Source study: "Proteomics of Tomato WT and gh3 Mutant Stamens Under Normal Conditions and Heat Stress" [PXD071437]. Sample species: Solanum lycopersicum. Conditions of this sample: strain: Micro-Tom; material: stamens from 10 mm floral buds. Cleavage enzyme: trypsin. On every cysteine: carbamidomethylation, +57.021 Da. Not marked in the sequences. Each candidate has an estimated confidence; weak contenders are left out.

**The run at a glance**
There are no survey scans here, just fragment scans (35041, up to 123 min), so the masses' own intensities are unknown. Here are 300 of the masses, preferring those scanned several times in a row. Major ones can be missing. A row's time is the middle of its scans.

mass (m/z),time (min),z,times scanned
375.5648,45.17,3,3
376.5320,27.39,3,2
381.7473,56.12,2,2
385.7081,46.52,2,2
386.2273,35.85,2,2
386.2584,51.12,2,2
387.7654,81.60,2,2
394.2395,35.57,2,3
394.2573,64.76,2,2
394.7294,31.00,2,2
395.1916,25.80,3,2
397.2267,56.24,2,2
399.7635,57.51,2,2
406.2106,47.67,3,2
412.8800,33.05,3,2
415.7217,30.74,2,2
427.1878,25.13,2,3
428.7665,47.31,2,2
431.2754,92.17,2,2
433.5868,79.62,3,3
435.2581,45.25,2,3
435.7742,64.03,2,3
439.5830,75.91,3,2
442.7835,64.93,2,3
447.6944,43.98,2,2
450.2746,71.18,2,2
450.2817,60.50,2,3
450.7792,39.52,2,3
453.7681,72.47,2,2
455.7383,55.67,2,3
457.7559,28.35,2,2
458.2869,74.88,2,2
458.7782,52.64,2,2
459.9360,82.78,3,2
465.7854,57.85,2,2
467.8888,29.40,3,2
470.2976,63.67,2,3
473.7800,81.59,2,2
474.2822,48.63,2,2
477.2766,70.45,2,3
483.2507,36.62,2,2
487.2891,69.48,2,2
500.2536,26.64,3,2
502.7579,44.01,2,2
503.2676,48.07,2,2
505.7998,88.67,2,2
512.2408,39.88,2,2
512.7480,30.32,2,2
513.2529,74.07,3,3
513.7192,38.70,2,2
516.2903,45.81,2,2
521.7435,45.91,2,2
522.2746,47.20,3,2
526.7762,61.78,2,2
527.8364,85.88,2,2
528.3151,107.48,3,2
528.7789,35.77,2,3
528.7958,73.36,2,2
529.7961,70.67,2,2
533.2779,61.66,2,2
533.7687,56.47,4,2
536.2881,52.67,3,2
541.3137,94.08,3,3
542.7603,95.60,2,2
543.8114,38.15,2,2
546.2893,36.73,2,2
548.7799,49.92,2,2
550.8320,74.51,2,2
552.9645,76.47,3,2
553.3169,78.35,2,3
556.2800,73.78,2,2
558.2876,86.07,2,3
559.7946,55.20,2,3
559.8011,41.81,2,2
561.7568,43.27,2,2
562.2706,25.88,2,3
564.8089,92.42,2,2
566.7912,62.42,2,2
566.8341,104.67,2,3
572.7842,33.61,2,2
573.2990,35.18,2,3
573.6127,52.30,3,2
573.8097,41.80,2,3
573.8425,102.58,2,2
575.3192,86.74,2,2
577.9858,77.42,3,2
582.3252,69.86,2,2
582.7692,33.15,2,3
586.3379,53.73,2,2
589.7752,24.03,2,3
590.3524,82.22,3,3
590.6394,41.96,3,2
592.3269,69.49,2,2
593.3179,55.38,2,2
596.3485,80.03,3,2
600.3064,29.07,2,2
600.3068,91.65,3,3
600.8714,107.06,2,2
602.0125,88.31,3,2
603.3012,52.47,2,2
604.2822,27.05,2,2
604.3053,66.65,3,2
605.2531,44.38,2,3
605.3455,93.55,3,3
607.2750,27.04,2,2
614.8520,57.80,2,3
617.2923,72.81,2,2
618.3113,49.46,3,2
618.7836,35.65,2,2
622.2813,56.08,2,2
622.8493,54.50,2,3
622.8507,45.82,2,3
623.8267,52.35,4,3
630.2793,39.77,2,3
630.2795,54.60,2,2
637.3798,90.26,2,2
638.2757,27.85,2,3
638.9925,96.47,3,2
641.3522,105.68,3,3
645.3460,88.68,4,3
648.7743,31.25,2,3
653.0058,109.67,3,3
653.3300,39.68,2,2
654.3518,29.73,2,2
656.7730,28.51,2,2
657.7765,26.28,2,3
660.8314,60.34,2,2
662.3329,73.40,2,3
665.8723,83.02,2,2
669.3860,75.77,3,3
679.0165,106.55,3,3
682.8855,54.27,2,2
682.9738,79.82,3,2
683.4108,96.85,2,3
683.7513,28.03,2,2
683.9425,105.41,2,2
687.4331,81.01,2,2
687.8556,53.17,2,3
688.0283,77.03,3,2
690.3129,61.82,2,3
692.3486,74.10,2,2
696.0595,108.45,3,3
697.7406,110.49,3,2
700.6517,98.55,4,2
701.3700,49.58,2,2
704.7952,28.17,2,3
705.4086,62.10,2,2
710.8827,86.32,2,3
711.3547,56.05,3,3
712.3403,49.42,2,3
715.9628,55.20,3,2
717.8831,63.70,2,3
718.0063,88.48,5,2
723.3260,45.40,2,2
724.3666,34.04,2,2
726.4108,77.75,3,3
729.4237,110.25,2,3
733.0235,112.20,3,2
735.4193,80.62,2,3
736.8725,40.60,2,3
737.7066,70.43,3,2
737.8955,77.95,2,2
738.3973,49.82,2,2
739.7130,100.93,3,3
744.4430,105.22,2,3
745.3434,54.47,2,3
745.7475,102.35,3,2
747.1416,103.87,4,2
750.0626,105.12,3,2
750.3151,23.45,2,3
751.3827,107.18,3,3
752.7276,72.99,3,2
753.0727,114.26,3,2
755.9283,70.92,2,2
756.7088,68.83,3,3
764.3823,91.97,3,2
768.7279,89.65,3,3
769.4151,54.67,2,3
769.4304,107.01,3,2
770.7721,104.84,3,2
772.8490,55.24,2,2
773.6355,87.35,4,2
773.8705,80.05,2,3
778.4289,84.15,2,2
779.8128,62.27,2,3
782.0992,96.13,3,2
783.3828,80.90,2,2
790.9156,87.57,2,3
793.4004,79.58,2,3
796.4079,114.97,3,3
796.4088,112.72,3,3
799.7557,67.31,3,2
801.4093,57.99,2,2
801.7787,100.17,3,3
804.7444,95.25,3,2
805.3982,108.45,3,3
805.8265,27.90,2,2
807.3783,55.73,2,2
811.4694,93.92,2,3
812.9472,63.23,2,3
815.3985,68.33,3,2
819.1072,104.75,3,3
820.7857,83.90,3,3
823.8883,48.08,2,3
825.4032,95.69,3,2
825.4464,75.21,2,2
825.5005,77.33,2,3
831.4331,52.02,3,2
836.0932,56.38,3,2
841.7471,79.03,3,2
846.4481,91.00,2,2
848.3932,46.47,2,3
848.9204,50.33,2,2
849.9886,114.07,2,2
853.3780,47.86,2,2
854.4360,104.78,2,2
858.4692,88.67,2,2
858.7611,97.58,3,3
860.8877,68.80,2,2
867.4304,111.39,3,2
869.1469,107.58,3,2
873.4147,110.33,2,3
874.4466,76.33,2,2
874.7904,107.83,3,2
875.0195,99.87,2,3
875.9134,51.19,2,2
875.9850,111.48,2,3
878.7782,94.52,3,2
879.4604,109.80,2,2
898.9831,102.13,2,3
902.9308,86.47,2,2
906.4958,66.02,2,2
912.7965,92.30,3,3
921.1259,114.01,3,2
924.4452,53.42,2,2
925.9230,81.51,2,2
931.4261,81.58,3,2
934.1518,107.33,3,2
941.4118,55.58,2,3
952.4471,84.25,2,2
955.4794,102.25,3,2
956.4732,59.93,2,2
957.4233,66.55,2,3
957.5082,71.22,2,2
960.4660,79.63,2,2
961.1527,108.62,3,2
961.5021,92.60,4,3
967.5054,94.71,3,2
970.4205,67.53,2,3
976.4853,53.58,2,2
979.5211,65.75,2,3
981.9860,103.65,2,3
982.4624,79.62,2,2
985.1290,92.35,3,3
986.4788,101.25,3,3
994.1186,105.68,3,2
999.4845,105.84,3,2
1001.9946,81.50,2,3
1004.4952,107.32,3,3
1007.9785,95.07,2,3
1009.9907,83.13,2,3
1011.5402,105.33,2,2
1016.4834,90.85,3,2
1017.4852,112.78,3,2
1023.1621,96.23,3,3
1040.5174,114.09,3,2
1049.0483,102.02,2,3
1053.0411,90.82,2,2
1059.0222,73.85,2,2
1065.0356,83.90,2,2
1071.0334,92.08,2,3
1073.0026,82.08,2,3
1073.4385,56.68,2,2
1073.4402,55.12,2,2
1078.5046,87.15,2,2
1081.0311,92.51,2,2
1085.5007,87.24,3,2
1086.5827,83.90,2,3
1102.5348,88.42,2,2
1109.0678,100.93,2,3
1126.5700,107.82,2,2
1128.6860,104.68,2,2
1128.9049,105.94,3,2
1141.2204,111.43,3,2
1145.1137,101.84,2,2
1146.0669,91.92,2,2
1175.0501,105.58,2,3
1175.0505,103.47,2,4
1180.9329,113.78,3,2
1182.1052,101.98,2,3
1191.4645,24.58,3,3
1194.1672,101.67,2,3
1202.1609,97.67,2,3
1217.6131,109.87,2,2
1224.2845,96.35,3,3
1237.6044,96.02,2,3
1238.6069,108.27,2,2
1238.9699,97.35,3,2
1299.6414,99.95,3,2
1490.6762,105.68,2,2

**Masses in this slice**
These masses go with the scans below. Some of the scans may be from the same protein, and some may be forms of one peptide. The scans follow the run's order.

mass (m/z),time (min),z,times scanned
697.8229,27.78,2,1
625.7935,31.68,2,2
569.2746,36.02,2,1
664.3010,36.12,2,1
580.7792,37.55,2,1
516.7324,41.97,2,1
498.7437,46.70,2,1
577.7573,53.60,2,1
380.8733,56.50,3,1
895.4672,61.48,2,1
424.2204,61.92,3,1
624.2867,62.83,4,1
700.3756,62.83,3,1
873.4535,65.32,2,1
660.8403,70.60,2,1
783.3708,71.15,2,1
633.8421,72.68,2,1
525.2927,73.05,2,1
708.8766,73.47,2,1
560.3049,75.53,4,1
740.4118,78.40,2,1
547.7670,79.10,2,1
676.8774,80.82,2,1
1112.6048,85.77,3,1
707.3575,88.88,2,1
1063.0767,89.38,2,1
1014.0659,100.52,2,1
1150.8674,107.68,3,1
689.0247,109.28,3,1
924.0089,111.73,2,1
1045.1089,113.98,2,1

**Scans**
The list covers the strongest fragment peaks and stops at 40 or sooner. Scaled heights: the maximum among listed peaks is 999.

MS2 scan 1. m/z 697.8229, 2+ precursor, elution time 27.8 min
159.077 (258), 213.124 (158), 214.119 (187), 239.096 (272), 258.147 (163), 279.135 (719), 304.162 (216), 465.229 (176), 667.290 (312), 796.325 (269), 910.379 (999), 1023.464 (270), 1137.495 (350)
Fragment assignments: 159.077 (b2), 214.119 (internal VN), 258.147 (b3), 465.229 (y5), 667.290 (y7), 796.325 (y8), 910.379 (y9), 1023.464 (y10), 1137.495 (y11)
Likeliest peptide: SAVNINESDGSSSK (near certain, 99%)
From: HECT-type E3 ubiquitin transferase (LOC101247472, A0A3Q7IHK7)

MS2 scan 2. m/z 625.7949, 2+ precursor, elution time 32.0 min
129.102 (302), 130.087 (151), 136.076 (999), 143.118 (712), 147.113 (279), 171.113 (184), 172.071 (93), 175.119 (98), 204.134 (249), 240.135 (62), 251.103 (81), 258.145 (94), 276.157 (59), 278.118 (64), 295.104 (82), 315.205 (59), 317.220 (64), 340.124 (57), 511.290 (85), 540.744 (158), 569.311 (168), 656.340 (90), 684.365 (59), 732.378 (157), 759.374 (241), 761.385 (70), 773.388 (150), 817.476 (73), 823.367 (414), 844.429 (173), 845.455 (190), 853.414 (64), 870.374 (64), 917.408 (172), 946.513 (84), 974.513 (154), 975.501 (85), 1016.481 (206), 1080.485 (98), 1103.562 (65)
Fragment assignments: 129.102 (y1-H2O), 130.087 (y1-NH3), 136.076 (immonium Y), 143.118 (a2), 147.113 (y1), 171.113 (b2), 204.134 (y2), 317.220 (y3), 340.124 (internal SHD), 540.744 (y9++), 569.311 (y5), 656.340 (y6), 853.414 (y8-CH4SO), 870.374 (b8-CH4SO), 917.408 (y8), 1016.481 (y9-CH4SO), 1080.485 (y9)
Likeliest peptide: GIYNM[+15.9949]SHDIGK (near certain, 99%)
From: Uncharacterized protein (LOC101251150, A0A3Q7IZY2)

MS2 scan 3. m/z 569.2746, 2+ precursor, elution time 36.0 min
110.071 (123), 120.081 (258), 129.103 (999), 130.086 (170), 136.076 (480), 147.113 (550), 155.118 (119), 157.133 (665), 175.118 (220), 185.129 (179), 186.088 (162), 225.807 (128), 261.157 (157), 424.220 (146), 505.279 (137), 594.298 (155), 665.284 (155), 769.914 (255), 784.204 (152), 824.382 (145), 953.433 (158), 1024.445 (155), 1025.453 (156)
Fragment assignments: 129.103 (y1-H2O), 130.086 (y1-NH3), 136.076 (immonium Y), 147.113 (y1), 157.133 (a2), 185.129 (b2), 261.157 (y2), 424.220 (y3), 824.382 (y7), 953.433 (y8)
Likeliest peptide: LAEDGDIYNK (near certain, 99%)
From: DNA replication licensing factor MCM7 (LOC101243636, A0A3Q7EHI4)

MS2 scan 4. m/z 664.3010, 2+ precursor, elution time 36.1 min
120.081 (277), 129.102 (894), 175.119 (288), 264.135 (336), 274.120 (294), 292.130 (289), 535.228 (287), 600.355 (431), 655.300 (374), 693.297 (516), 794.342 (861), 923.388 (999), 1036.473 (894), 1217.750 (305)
Fragment assignments: 175.119 (y1), 264.135 (a2), 274.120 (b2-H2O), 292.130 (b2), 535.228 (y4), 655.300 (p-H2O++), 693.297 (y6), 794.342 (y7), 923.388 (y8), 1036.473 (y9)
Likeliest peptide: QYLETSAACER (near certain, 99%)
From: Phytochrome B1 (PHYB1, Q9ZS62)

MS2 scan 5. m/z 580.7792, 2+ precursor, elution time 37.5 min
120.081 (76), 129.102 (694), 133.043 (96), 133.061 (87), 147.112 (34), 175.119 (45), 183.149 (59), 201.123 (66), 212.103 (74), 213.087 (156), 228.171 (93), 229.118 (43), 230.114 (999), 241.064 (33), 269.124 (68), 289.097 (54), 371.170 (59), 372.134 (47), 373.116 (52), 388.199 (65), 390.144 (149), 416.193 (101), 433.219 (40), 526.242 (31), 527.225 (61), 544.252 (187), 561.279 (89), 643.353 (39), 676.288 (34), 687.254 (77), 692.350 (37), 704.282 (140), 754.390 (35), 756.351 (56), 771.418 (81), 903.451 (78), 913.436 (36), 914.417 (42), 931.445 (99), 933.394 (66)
Fragment assignments: 120.081 (immonium F), 133.043 (immonium C(cam)), 133.061 (y1), 212.103 (y2-H2O), 213.087 (y2-NH3), 228.171 (b2), 230.114 (y2), 269.124 (internal PNG), 289.097 (internal QC), 372.134 (y3-H2O), 373.116 (y3-NH3), 390.144 (y3), 416.193 (internal PNGF), 544.252 (internal PNGFQ), 643.353 (b6), 704.282 (internal PNGFQC), 754.390 (b7-NH3), 771.418 (b7), 903.451 (a8), 913.436 (b8-H2O), 914.417 (b8-NH3), 931.445 (b8), 933.394 (y8)
Likeliest peptide: KVPNGFQCPN (near certain, 99%)
From: Bifunctional inhibitor/plant lipid transfer protein/seed storage helical domain-containing protein (LOC101254713, A0A3Q7IDU2)

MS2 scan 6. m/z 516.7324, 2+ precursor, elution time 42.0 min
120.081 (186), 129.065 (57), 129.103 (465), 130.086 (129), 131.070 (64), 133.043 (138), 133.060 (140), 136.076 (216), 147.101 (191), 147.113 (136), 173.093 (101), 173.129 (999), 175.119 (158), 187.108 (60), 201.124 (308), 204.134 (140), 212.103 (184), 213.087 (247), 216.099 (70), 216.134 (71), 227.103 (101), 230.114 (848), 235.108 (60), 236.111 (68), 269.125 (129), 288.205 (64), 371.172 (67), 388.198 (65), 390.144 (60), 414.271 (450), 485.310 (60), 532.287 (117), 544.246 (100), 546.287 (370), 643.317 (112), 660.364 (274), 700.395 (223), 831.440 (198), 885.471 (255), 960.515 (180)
Against scan 5, this peptide measures about 128.09 Da lighter. The peaks in common include scan 5's y1, y2 and y3. Moved by the same mass: scan 5's b7 to 643.317 (b6 here).
Fragment assignments: 120.081 (immonium F), 133.043 (immonium C(cam)), 133.060 (y1), 212.103 (y2-H2O), 213.087 (y2-NH3), 230.114 (y2), 269.125 (internal PNG), 390.144 (y3), 643.317 (b6)
Likeliest peptide: VPNGFQCPN (very likely, 90%)
From: Bifunctional inhibitor/plant lipid transfer protein/seed storage helical domain-containing protein (LOC101254713, A0A3Q7IDU2)

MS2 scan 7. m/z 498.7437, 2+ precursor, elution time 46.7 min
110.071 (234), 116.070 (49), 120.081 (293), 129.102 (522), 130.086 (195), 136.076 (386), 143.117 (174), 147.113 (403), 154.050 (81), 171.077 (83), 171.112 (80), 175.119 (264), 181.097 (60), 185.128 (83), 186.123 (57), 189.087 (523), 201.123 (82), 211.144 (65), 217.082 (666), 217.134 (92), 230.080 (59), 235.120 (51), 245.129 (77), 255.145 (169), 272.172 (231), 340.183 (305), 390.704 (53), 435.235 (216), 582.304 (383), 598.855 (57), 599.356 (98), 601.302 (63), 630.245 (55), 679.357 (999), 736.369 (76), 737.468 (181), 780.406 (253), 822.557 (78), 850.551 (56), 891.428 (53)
Fragment assignments: 120.081 (immonium F), 136.076 (immonium Y), 175.119 (y1), 189.087 (a2), 217.082 (b2), 217.134 (internal PF-CO), 245.129 (internal PF), 255.145 (y2-NH3), 272.172 (y2), 340.183 (y5++), 390.704 (y6++), 435.235 (y3), 582.304 (y4), 679.357 (y5), 780.406 (y6)
Likeliest peptide: SETPFYPR (near certain, 99%)
From: Uncharacterized protein (LOC101251150, A0A3Q7IZY2)

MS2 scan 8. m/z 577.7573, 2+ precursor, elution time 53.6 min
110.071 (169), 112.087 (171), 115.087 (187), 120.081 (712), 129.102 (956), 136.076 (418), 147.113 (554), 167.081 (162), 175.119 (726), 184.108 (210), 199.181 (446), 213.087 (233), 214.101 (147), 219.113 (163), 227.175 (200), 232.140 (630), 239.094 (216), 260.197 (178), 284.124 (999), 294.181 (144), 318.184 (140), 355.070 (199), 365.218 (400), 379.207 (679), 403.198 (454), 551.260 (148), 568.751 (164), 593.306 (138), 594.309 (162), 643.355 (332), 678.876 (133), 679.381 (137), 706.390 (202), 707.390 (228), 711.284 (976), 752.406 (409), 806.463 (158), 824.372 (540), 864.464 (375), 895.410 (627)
Fragment assignments: 112.087 (immonium R-NH3), 120.081 (immonium F), 175.119 (y1), 232.140 (y2), 379.207 (y3), 551.260 (y5), 568.751 (p-H2O++), 711.284 (y6), 824.372 (y7), 895.410 (y8)
Likeliest peptide: QMAICGDFGR (near certain, 99%)
From: aspartate--tRNA ligase (LOC101247918, A0A3Q7GPU8)

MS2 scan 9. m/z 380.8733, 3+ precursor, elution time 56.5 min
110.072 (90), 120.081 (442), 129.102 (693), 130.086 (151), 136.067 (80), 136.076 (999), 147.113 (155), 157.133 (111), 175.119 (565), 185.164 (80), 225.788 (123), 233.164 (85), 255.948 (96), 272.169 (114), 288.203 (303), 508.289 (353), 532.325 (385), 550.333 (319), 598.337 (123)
Fragment assignments: 120.081 (immonium F), 136.076 (immonium Y), 175.119 (y1), 288.203 (y2), 508.289 (y4)
Likeliest peptide: KFEVEGYLR (very likely, 90%)
From: Uncharacterized protein (A0A3Q7ES60)

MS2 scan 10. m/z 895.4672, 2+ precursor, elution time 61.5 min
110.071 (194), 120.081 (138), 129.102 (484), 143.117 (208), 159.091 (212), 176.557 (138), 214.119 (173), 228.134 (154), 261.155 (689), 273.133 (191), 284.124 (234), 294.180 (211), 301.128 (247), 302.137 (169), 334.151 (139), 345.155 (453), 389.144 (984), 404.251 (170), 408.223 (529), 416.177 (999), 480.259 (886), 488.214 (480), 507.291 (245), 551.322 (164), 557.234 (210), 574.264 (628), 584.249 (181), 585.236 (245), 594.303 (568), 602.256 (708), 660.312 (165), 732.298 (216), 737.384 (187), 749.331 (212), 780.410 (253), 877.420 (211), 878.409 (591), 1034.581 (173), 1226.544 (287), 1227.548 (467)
Fragment assignments: nothing assigned
Likeliest peptide: unknown

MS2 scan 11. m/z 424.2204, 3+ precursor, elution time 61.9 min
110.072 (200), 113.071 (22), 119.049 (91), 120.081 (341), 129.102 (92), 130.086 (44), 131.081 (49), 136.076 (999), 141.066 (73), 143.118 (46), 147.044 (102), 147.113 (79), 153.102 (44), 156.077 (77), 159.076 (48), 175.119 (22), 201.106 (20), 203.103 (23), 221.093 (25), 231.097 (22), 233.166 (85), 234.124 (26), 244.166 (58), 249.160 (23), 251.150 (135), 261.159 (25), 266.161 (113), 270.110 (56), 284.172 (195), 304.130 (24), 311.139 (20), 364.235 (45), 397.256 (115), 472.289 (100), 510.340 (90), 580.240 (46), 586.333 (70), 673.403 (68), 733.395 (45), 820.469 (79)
Fragment assignments: 110.072 (immonium H), 120.081 (immonium F), 129.102 (y1-H2O), 130.086 (y1-NH3), 131.081 (internal GT-CO), 136.076 (immonium Y), 141.066 (internal GT-H2O), 147.113 (y1), 159.076 (internal GT), 203.103 (internal TE-CO), 221.093 (b2), 231.097 (internal TE), 251.150 (internal LH), 266.161 (y2-H2O), 284.172 (y2), 304.130 (b3-H2O), 311.139 (internal FY), 364.235 (internal ILH), 397.256 (y3), 510.340 (y4), 580.240 (b5-H2O), 673.403 (y5), 820.469 (y6)
Likeliest peptide: YGTEFYILHK (near certain, 99%)
From: aspartate--tRNA ligase (LOC101247918, A0A3Q7GPU8)

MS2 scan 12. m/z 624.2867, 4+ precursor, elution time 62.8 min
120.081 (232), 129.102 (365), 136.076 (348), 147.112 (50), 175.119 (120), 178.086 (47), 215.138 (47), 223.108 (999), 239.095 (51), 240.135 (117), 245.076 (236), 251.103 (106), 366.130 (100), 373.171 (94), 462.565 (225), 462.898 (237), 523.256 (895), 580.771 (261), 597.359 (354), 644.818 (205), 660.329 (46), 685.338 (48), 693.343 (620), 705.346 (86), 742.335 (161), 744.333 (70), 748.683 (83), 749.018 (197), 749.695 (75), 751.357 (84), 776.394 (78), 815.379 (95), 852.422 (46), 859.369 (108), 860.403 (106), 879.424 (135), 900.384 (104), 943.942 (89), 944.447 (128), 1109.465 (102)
Fragment assignments: 120.081 (immonium F), 136.076 (immonium Y), 175.119 (y1), 223.108 (a2), 245.076 (internal DE), 251.103 (b2), 366.130 (b3), 373.171 (internal KED), 462.565 (y10+++), 462.898 (y10+++ iso1), 523.256 (y7++), 580.771 (y8++), 644.818 (y9++), 693.343 (y10++), 742.335 (y5), 748.683 (y17+++), 749.018 (y17+++ iso1), 815.379 (y12++), 879.424 (y13++), 943.942 (y14++), 944.447 (y14++ iso1), 1109.465 (b9)
Likeliest peptide: SYDELEKEDPKDFRPYFCR (near certain, 99%)
From: Uncharacterized protein (A0A3Q7ES60)

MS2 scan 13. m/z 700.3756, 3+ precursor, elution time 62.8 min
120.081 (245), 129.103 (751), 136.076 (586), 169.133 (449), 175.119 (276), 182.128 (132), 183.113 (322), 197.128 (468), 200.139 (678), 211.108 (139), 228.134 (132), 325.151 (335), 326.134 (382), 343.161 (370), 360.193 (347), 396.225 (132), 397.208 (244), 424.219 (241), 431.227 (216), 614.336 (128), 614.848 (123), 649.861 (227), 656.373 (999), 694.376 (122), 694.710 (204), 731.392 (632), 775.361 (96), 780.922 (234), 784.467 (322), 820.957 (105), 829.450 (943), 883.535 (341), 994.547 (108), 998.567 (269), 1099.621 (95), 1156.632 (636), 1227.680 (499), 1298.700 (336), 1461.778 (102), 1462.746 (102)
Fragment assignments: 136.076 (immonium Y), 169.133 (internal VP-CO), 175.119 (y1), 197.128 (internal VP), 200.139 (a2), 211.108 (b2-NH3), 228.134 (b2), 325.151 (b3-H2O), 326.134 (b3-NH3), 343.161 (b3), 360.193 (internal PVY), 424.219 (b4-H2O), 431.227 (internal PVYA), 614.336 (y12++), 649.861 (y13++), 656.373 (y6), 694.376 (p-H2O+++), 694.710 (p-NH3+++), 731.392 (y14++), 780.922 (y15++), 784.467 (y7), 829.450 (y16++), 883.535 (y8), 998.567 (y9), 1099.621 (y10), 1156.632 (y11), 1227.680 (y12), 1298.700 (y13), 1461.778 (y14)
Likeliest peptide: QVDVPVYAAGTDVKPAEIAR (near certain, 99%)
From: signal-recognition-particle GTPase (LOC101251215, A0A3Q7HZE0)

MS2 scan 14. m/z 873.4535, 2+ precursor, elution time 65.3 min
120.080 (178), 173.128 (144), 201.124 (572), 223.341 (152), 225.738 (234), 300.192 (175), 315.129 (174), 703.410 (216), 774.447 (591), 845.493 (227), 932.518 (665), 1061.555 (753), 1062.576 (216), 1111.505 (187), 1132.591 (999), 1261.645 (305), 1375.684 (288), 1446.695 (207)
Fragment assignments: 173.128 (a2), 201.124 (b2), 300.192 (b3), 315.129 (internal ANE), 703.410 (y7), 774.447 (y8), 845.493 (y9), 932.518 (y10), 1061.555 (y11), 1132.591 (y12), 1261.645 (y13), 1375.684 (y14)
Likeliest peptide: SLVANEAESAAGSSALLR (near certain, 99%)
From: Uncharacterized protein (LOC101264460, A0A3Q7EIT3)

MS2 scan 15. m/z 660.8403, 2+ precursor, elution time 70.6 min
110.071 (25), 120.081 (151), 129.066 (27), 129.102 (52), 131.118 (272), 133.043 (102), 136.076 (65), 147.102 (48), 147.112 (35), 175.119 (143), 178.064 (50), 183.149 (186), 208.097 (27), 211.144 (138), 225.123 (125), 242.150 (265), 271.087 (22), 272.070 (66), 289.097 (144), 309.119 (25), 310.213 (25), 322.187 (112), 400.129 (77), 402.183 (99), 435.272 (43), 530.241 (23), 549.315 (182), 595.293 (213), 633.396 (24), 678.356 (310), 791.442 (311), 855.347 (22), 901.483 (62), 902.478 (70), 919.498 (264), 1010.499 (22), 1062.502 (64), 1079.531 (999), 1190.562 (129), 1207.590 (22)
Fragment assignments: 120.081 (immonium F), 133.043 (immonium C(cam)), 175.119 (y1), 225.123 (b2-NH3), 242.150 (b2), 289.097 (internal QC), 322.187 (y2), 402.183 (b3), 435.272 (y3), 530.241 (b4), 549.315 (y4), 595.293 (y9-H2O++), 678.356 (y5), 791.442 (y6), 901.483 (y7-H2O), 902.478 (y7-NH3), 919.498 (y7), 1062.502 (y8-NH3), 1079.531 (y8), 1190.562 (y9-NH3), 1207.590 (y9)
Likeliest peptide: IQCQIENIFR (near certain, 99%)
From: aspartate--tRNA ligase (LOC101247918, A0A3Q7GPU8)

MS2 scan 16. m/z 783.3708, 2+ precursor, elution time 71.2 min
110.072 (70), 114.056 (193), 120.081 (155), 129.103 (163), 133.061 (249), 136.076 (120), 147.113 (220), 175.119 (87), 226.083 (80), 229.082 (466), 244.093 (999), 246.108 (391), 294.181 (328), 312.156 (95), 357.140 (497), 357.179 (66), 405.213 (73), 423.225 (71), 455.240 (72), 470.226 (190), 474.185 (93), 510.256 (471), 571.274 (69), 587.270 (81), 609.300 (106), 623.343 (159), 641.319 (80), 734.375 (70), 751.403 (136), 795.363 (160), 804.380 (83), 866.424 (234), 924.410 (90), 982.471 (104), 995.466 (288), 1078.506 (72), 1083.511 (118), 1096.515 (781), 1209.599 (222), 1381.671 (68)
Fragment assignments: 114.056 (b1), 120.081 (immonium F), 129.103 (y1-H2O), 147.113 (y1), 229.082 (b2), 244.093 (internal DQ), 294.181 (y2), 357.140 (b3), 357.179 (internal DQL), 405.213 (y3-H2O), 423.225 (y3), 470.226 (b4), 474.185 (internal TEDQ), 510.256 (y4), 571.274 (b5), 623.343 (y5), 734.375 (y6-NH3), 751.403 (y6), 866.424 (y7), 995.466 (y8), 1078.506 (y9-H2O), 1096.515 (y9), 1209.599 (y10)
Likeliest peptide: [+42.0106]-ADQLTEDQISEFK (near certain, 99%)
From: Calmodulin 1 (CaM1, A0A3Q7E957)
Further peaks fit a co-eluting peptide: AFVHWYVGEGM[+15.9949]EEGEFSEAR [z=3] - 175.119 (y1), 455.240 (b4), 609.300 (y5), 641.319 (b5), 795.363 (y7), 804.380 (b6), 924.410 (y8)

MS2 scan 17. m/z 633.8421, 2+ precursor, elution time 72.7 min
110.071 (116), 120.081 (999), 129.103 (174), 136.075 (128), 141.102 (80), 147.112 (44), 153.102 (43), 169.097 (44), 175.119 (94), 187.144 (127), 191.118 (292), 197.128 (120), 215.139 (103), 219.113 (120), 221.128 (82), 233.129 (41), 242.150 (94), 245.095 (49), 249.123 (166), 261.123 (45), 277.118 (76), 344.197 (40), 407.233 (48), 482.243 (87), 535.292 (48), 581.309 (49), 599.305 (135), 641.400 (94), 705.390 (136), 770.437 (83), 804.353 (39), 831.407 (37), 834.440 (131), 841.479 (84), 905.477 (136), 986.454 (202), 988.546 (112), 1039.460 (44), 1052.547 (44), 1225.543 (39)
Fragment assignments: 120.081 (immonium F), 129.103 (y1-H2O), 147.112 (y1), 187.144 (a2), 191.118 (internal FA-CO), 197.128 (b2-H2O), 215.139 (b2), 219.113 (internal FA), 221.128 (internal TF-CO), 242.150 (internal IQ), 249.123 (internal TF), 344.197 (b3-H2O), 407.233 (y3), 535.292 (y4), 641.400 (y6-CH4SO), 770.437 (y7-CH4SO), 834.440 (y7), 841.479 (y8-CH4SO), 905.477 (y8), 988.546 (y9-CH4SO), 1052.547 (y9)
Likeliest peptide: LTFAEGIQM[+15.9949]LK (near certain, 99%)
From: aspartate--tRNA ligase (LOC101247918, A0A3Q7GPU8)

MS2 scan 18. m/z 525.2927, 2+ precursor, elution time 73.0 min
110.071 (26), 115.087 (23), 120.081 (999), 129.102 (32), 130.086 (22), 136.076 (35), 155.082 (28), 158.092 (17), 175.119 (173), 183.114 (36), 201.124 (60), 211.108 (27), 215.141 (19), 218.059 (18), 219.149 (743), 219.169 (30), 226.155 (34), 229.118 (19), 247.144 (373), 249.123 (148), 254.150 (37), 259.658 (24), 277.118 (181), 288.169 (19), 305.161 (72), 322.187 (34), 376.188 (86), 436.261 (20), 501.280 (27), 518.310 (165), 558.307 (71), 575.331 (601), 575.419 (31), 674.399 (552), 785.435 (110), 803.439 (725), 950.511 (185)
Fragment assignments: 120.081 (immonium F), 155.082 (internal GP), 158.092 (y1-NH3), 175.119 (y1), 201.124 (internal EV-CO), 211.108 (internal EV-H2O), 219.149 (a2), 229.118 (internal EV), 247.144 (b2), 249.123 (internal FE-CO), 254.150 (internal VGP), 259.658 (y4++), 277.118 (internal FE), 288.169 (y5++), 305.161 (y2-NH3), 322.187 (y2), 376.188 (b3), 501.280 (y4-NH3), 518.310 (y4), 558.307 (y5-NH3), 575.331 (y5), 674.399 (y6), 785.435 (y7-H2O), 803.439 (y7), 950.511 (y8)
Likeliest peptide: VFEVGPVFR (near certain, 99%)
From: aspartate--tRNA ligase (LOC101247918, A0A3Q7GPU8)

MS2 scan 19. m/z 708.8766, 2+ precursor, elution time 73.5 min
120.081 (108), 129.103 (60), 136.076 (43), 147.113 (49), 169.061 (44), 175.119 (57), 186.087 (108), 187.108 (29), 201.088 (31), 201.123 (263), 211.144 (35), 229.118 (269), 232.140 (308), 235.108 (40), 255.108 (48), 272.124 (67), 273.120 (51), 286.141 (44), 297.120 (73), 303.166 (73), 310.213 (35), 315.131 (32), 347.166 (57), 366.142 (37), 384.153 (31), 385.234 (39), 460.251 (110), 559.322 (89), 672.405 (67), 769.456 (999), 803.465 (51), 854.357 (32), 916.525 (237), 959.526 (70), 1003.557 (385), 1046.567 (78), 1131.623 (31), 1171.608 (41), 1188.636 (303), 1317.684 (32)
Fragment assignments: 120.081 (immonium F), 175.119 (y1), 187.108 (a2), 272.124 (b3), 959.526 (y9), 1046.567 (y10)
Likeliest peptide: DVGVSPSIVGSFPR (likely, 75%); else anything else (long shot, 25%)
From: Ubiquinone biosynthesis protein (LOC101248498, A0A3Q7HBT9), if the peptide is right

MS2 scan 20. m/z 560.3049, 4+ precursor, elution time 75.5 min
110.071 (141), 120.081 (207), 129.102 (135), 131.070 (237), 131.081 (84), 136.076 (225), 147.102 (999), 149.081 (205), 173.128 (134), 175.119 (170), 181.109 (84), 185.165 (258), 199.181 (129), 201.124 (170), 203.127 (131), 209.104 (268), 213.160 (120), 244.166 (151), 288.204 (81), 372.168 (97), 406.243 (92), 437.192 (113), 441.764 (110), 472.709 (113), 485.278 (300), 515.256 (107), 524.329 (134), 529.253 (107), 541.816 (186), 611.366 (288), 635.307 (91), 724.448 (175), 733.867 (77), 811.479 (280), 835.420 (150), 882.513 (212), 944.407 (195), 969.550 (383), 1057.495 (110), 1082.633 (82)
Fragment assignments: 110.071 (immonium H), 136.076 (immonium Y), 173.128 (internal LS-CO), 175.119 (y1), 181.109 (a2), 185.165 (internal LV-CO), 201.124 (internal LS), 209.104 (b2), 213.160 (internal LV), 288.204 (y2), 372.168 (b3), 406.243 (y7++), 437.192 (b7++), 441.764 (y8++), 472.709 (b8++), 485.278 (y9++), 524.329 (y4), 529.253 (b9++), 541.816 (y10++), 611.366 (y5), 724.448 (y6), 811.479 (y7), 882.513 (y8), 944.407 (b8), 969.550 (y9), 1057.495 (b9), 1082.633 (y10)
Likeliest peptide: AHYKDEEALVLSASLSHVIR (near certain, 99%)
From: Ubiquinone biosynthesis protein (LOC101248498, A0A3Q7HBT9)

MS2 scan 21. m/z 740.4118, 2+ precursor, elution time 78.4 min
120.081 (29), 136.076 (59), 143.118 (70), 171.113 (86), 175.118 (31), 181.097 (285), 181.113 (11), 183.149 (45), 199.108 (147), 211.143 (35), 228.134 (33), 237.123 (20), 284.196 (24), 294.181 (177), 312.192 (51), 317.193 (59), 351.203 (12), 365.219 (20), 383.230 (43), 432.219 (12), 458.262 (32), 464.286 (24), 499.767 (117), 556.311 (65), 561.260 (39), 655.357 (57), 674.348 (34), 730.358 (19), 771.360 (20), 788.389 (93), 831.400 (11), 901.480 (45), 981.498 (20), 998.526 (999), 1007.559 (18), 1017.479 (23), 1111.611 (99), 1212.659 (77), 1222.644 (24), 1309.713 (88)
Fragment assignments: 143.118 (a2), 171.113 (b2), 175.118 (y1), 181.097 (internal PT-H2O), 183.149 (internal LP-CO), 199.108 (internal PT), 211.143 (internal LP), 228.134 (internal IN), 294.181 (internal PTL-H2O), 312.192 (internal PTL), 317.193 (y3), 351.203 (b4-H2O), 432.219 (y4), 464.286 (b5-H2O), 499.767 (y9++), 556.311 (y10++), 561.260 (y5), 655.357 (y12++), 674.348 (y6), 771.360 (y7-NH3), 788.389 (y7), 901.480 (y8), 981.498 (y9-NH3), 998.526 (y9), 1111.611 (y10), 1212.659 (y11), 1309.713 (y12)
Likeliest peptide: AVPTLPINIEDAAR (near certain, 99%)
From: aspartate--tRNA ligase (LOC101247918, A0A3Q7GPU8)

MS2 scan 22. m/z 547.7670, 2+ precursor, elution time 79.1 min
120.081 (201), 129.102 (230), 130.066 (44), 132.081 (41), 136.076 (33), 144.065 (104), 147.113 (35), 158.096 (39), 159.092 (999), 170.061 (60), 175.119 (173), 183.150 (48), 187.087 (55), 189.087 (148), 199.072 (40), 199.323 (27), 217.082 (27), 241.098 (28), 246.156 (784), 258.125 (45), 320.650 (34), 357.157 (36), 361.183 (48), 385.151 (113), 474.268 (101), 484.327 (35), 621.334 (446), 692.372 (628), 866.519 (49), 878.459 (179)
Fragment assignments: 120.081 (immonium F), 159.092 (immonium W), 175.119 (y1), 189.087 (a2), 199.072 (b2-H2O), 217.082 (b2), 246.156 (y2), 258.125 (internal WA), 361.183 (y3), 385.151 (b3-H2O), 474.268 (y4), 621.334 (y5), 692.372 (y6), 878.459 (y7)
Likeliest peptide: DTWAFLDAR (near certain, 99%)
From: Ubiquinone biosynthesis protein (LOC101248498, A0A3Q7HBT9)

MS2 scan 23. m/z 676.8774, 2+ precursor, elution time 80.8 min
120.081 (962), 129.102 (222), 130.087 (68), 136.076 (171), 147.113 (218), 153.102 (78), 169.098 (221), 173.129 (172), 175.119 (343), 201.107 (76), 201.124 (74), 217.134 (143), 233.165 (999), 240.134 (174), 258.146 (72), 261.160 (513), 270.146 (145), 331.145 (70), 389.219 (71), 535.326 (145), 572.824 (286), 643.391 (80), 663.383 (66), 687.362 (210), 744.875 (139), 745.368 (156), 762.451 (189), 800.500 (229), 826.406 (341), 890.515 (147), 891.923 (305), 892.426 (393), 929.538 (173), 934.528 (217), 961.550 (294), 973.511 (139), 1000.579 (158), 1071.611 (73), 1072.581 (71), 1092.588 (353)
Fragment assignments: 120.081 (immonium F), 129.102 (y1-H2O), 130.087 (y1-NH3), 147.113 (y1), 233.165 (a2), 258.146 (y2-NH3), 261.160 (b2), 331.145 (internal MAQ), 389.219 (internal QFL), 535.326 (y4), 663.383 (y5), 762.451 (y6), 890.515 (y7), 961.550 (y8), 1092.588 (y9)
Likeliest peptide: FIMAQVQFLQK (very likely, 90%)
From: Uncharacterized protein (A0A3Q7ES60)

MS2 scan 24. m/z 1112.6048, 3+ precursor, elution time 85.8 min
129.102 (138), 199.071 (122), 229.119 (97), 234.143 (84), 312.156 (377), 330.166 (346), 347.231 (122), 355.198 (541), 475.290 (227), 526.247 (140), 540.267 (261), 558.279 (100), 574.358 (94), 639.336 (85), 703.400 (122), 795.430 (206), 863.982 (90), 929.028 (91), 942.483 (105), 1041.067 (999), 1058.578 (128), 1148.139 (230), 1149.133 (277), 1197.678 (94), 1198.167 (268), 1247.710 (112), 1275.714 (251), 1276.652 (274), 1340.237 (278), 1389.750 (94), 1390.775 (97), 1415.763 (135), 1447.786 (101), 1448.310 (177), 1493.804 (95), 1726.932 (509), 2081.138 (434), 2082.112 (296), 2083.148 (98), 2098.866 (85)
Fragment assignments: 129.102 (y1-H2O), 199.071 (b2-H2O), 229.119 (internal ID), 234.143 (y2), 312.156 (b3-H2O), 330.166 (b3), 347.231 (y3), 355.198 (internal PEK), 475.290 (y4), 540.267 (b5-H2O), 558.279 (b5), 574.358 (y5), 639.336 (b6-H2O), 703.400 (y6), 863.982 (y16++), 942.483 (b9), 1041.067 (y19++), 1058.578 (y9), 1148.139 (y21++), 1197.678 (y22++), 1275.714 (y24++), 1340.237 (y25++), 1389.750 (y26++), 1415.763 (y13), 1726.932 (y16), 2081.138 (y19)
Likeliest peptide: ESIIDVEGVVTIPEKPITGATQQQVEVQISK (near certain, 99%)
From: aspartate--tRNA ligase (LOC101247918, A0A3Q7GPU8)

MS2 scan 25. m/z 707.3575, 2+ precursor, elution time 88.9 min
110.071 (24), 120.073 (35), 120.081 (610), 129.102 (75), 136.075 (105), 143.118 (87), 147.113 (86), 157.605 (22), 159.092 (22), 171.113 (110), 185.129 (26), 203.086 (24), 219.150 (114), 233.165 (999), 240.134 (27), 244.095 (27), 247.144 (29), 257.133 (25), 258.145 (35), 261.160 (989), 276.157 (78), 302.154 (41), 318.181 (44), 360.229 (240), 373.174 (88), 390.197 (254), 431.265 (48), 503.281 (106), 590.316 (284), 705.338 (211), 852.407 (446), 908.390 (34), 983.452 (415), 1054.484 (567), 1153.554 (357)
Fragment assignments: 120.081 (immonium F), 129.102 (y1-H2O), 143.118 (internal VA-CO), 147.113 (y1), 171.113 (internal VA), 203.086 (internal AM), 219.150 (internal FV-CO), 233.165 (a2), 247.144 (internal FV), 258.145 (y2-H2O), 261.160 (b2), 276.157 (y2), 302.154 (internal VAM), 318.181 (internal FVA), 360.229 (b3), 373.174 (y3-NH3), 390.197 (y3), 431.265 (b4), 503.281 (y4), 590.316 (y5), 705.338 (y6), 852.407 (y7), 983.452 (y8), 1054.484 (y9), 1153.554 (y10)
Likeliest peptide: LFVAMFDSLNEK (near certain, 99%)
From: aspartate--tRNA ligase (LOC101247918, A0A3Q7GPU8)

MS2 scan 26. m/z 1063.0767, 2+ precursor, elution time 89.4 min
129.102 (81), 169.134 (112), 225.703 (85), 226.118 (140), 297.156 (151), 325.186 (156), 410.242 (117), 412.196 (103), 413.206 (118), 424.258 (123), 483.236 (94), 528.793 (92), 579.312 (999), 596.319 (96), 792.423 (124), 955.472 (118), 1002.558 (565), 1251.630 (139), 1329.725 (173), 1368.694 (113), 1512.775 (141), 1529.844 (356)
Fragment assignments: 129.102 (y1-H2O), 226.118 (internal PQ), 297.156 (internal PQA), 325.186 (internal PLN), 410.242 (internal PQAL), 412.196 (b3), 483.236 (b4), 579.312 (y5), 596.319 (b5), 792.423 (y7), 1002.558 (y9), 1329.725 (y12), 1529.844 (y14)
Likeliest peptide: WPQALSIQAQPLNVPTSFK (very likely, 90%)
From: Ubiquinone biosynthesis protein (LOC101248498, A0A3Q7HBT9)

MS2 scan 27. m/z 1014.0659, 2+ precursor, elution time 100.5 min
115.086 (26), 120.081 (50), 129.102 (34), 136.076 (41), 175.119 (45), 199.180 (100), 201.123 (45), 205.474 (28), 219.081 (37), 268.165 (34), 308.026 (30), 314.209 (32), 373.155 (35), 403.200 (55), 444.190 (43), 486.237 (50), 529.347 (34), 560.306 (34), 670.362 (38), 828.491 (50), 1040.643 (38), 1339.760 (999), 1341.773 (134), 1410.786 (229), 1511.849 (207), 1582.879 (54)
Fragment assignments: nothing assigned
Likeliest peptide: unknown

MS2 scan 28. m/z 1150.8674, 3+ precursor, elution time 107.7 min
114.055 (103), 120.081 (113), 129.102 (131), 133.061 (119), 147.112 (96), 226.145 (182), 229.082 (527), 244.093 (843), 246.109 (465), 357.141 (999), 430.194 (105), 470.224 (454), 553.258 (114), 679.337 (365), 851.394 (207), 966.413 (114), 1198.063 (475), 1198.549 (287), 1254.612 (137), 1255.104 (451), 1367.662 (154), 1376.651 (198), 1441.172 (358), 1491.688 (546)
Relative to scan 16, this peptide measures about 1884.85 Da heavier. Recurring here: that scan's b1, b2, b3, b4 and y1.
Fragment assignments: 114.055 (b1), 120.081 (immonium F), 129.102 (y1-H2O), 147.112 (y1), 229.082 (b2), 244.093 (internal DQ), 357.141 (b3), 470.224 (b4), 553.258 (b5-H2O), 679.337 (y6), 851.394 (y8), 966.413 (y9), 1198.063 (y21++), 1254.612 (y22++)
Likeliest peptide: [+42.0106]-ADQLTEDQISEFKEAFSLFDKDGDGCITTK (very likely, 90%)
From: Calmodulin 1 (CaM1, A0A3Q7E957)

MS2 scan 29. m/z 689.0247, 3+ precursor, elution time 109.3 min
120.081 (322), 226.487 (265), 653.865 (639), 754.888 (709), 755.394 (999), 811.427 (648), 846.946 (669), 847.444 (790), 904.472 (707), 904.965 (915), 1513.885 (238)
Fragment assignments: 653.865 (y11++), 754.888 (y13++), 755.394 (y13++ iso1), 811.427 (y14++), 846.946 (y15++), 847.444 (y15++ iso1), 904.472 (y16++)
Likeliest peptide: SGLDAISDIYSILRDEAAR (very likely, 90%)
From: DNA replication licensing factor MCM7 (LOC101243636, A0A3Q7EHI4)

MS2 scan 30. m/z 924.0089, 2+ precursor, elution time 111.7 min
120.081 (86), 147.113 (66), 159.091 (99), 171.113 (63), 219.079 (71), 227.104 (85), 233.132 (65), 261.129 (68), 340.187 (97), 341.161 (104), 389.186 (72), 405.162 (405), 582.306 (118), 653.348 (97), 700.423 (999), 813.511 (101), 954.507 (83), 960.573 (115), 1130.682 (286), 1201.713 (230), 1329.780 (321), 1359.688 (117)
Fragment assignments: 120.081 (immonium F), 147.113 (y1), 159.091 (immonium W), 171.113 (internal LG), 219.079 (internal AM[+15.9949]), 227.104 (internal PE), 233.132 (internal M[+15.9949]L-CO), 261.129 (internal M[+15.9949]L), 340.187 (internal IPE), 341.161 (b3-CH4SO), 389.186 (internal AM[+15.9949]LG), 405.162 (b3), 582.306 (b6-CH4SO), 700.423 (y6), 813.511 (y7), 960.573 (y8), 1130.682 (y10), 1201.713 (y11), 1329.780 (y13)
Likeliest peptide: WAM[+15.9949]LGAAGIFIPELLTK (near certain, 99%)
From: Chlorophyll a-b binding protein 7, chloroplastic (CAB7, P10708)

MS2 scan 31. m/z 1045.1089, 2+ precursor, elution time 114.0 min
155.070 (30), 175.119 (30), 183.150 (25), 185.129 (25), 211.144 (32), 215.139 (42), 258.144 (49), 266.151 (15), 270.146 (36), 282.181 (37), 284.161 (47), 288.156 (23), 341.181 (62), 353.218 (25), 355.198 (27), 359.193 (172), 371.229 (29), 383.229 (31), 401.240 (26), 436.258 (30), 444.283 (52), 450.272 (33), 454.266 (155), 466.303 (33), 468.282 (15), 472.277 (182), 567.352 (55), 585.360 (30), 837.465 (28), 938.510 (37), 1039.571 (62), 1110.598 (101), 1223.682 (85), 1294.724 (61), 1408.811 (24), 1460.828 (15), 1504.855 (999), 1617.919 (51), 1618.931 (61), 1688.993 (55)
Fragment assignments: 175.119 (y1), 183.150 (internal IP-CO), 185.129 (internal AI), 211.144 (internal IP), 215.139 (b2), 258.144 (internal SVA), 270.146 (internal TSV-H2O), 282.181 (internal AIP), 284.161 (b3-H2O), 288.156 (internal TSV), 359.193 (internal TSVA), 371.229 (internal SVAI), 383.229 (b4-H2O), 401.240 (b4), 444.283 (a5), 454.266 (b5-H2O), 466.303 (internal PLALA), 472.277 (b5), 567.352 (b6-H2O), 585.360 (b6), 837.465 (y7), 938.510 (y8), 1039.571 (y9), 1110.598 (y10), 1223.682 (y11), 1294.724 (y12), 1504.855 (y14), 1688.993 (y16)
Likeliest peptide: ITSVAIPLALATTATFMIVR (near certain, 99%)
From: Uncharacterized protein (LOC101251150, A0A3Q7IZY2)

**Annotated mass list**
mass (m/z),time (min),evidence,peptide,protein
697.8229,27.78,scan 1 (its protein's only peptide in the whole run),SAVNINESDGSSSK,HECT-type E3 ubiquitin transferase (A0A3Q7IHK7) (rests on one peptide)
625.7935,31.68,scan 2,GIYNM[+15.9949]SHDIGK,Uncharacterized protein (A0A3Q7IZY2)
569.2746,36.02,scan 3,LAEDGDIYNK,DNA replication licensing factor MCM7 (A0A3Q7EHI4)
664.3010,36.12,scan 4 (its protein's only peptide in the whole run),QYLETSAACER,PHYB1 (rests on one peptide)
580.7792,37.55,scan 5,KVPNGFQCPN,Bifunctional inhibitor/plant lipid transfer protein/seed storage helical domain-containing protein (A0A3Q7IDU2)
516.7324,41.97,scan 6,VPNGFQCPN,Bifunctional inhibitor/plant lipid transfer protein/seed storage helical domain-containing protein (A0A3Q7IDU2)
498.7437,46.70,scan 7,SETPFYPR,Uncharacterized protein (A0A3Q7IZY2)
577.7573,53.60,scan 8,QMAICGDFGR,aspartate--tRNA ligase (A0A3Q7GPU8)
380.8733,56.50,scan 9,KFEVEGYLR,Uncharacterized protein (A0A3Q7ES60)
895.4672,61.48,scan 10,unknown,-
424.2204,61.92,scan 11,YGTEFYILHK,aspartate--tRNA ligase (A0A3Q7GPU8)
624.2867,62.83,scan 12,SYDELEKEDPKDFRPYFCR,Uncharacterized protein (A0A3Q7ES60)
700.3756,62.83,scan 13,QVDVPVYAAGTDVKPAEIAR,signal-recognition-particle GTPase (A0A3Q7HZE0)
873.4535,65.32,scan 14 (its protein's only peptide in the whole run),SLVANEAESAAGSSALLR,Uncharacterized protein (A0A3Q7EIT3) (rests on one peptide)
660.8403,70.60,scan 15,IQCQIENIFR,aspartate--tRNA ligase (A0A3Q7GPU8)
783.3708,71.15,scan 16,[+42.0106]-ADQLTEDQISEFK,CaM1
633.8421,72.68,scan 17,LTFAEGIQM[+15.9949]LK,aspartate--tRNA ligase (A0A3Q7GPU8)
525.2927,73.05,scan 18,VFEVGPVFR,aspartate--tRNA ligase (A0A3Q7GPU8)
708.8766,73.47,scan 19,DVGVSPSIVGSFPR (uncertain),"Ubiquinone biosynthesis protein (A0A3Q7HBT9), if the peptide is right"
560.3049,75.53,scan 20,AHYKDEEALVLSASLSHVIR,Ubiquinone biosynthesis protein (A0A3Q7HBT9)
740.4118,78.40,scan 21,AVPTLPINIEDAAR,aspartate--tRNA ligase (A0A3Q7GPU8)
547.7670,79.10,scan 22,DTWAFLDAR,Ubiquinone biosynthesis protein (A0A3Q7HBT9)
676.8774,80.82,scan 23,FIMAQVQFLQK,Uncharacterized protein (A0A3Q7ES60)
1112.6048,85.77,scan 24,ESIIDVEGVVTIPEKPITGATQQQVEVQISK,aspartate--tRNA ligase (A0A3Q7GPU8)
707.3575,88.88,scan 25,LFVAMFDSLNEK,aspartate--tRNA ligase (A0A3Q7GPU8)
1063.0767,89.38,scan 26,WPQALSIQAQPLNVPTSFK,Ubiquinone biosynthesis protein (A0A3Q7HBT9)
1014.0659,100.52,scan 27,unknown,-
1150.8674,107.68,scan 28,[+42.0106]-ADQLTEDQISEFKEAFSLFDKDGDGCITTK,CaM1
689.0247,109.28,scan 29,SGLDAISDIYSILRDEAAR,DNA replication licensing factor MCM7 (A0A3Q7EHI4)
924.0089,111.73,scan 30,WAM[+15.9949]LGAAGIFIPELLTK,CAB7
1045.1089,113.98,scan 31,ITSVAIPLALATTATFMIVR,Uncharacterized protein (A0A3Q7IZY2)

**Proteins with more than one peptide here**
- Scans 2, 7 and 31: 3 peptides of Uncharacterized protein (LOC101251150, A0A3Q7IZY2). These scans cover residues 2-9 and 35-65 of its 67 residues.
- Scans 3 and 29: 2 peptides of DNA replication licensing factor MCM7 (LOC101243636, A0A3Q7EHI4). These scans cover residues 320-329 and 648-666 of its 718 residues.
- Scans 5 and 6: 2 peptides of Bifunctional inhibitor/plant lipid transfer protein/seed storage helical domain-containing protein (LOC101254713, A0A3Q7IDU2). These scans cover residues 127-136 of its 136 residues.
- Scans 8, 11, 15, 17, 18, 21, 24 and 25: 8 peptides of aspartate--tRNA ligase (LOC101247918, A0A3Q7GPU8). These scans cover residues 149-179, 186-199, 241-250, 298-316, 352-363, 389-399 and 427-436 of its 544 residues.
- Scans 9, 12 and 23: 3 peptides of Uncharacterized protein (A0A3Q7ES60). These scans cover residues 66-76, 84-102 and 129-137 of its 153 residues.
- Scans 16 and 28: 2 peptides of Calmodulin 1 (CaM1, A0A3Q7E957). These scans cover residues 2-31 of its 149 residues.
- Scans 20, 22 and 26: 3 peptides of Ubiquinone biosynthesis protein (LOC101248498, A0A3Q7HBT9). These scans cover residues 94-113, 194-212 and 262-270 of its 309 residues. Scan 19 may belong here too.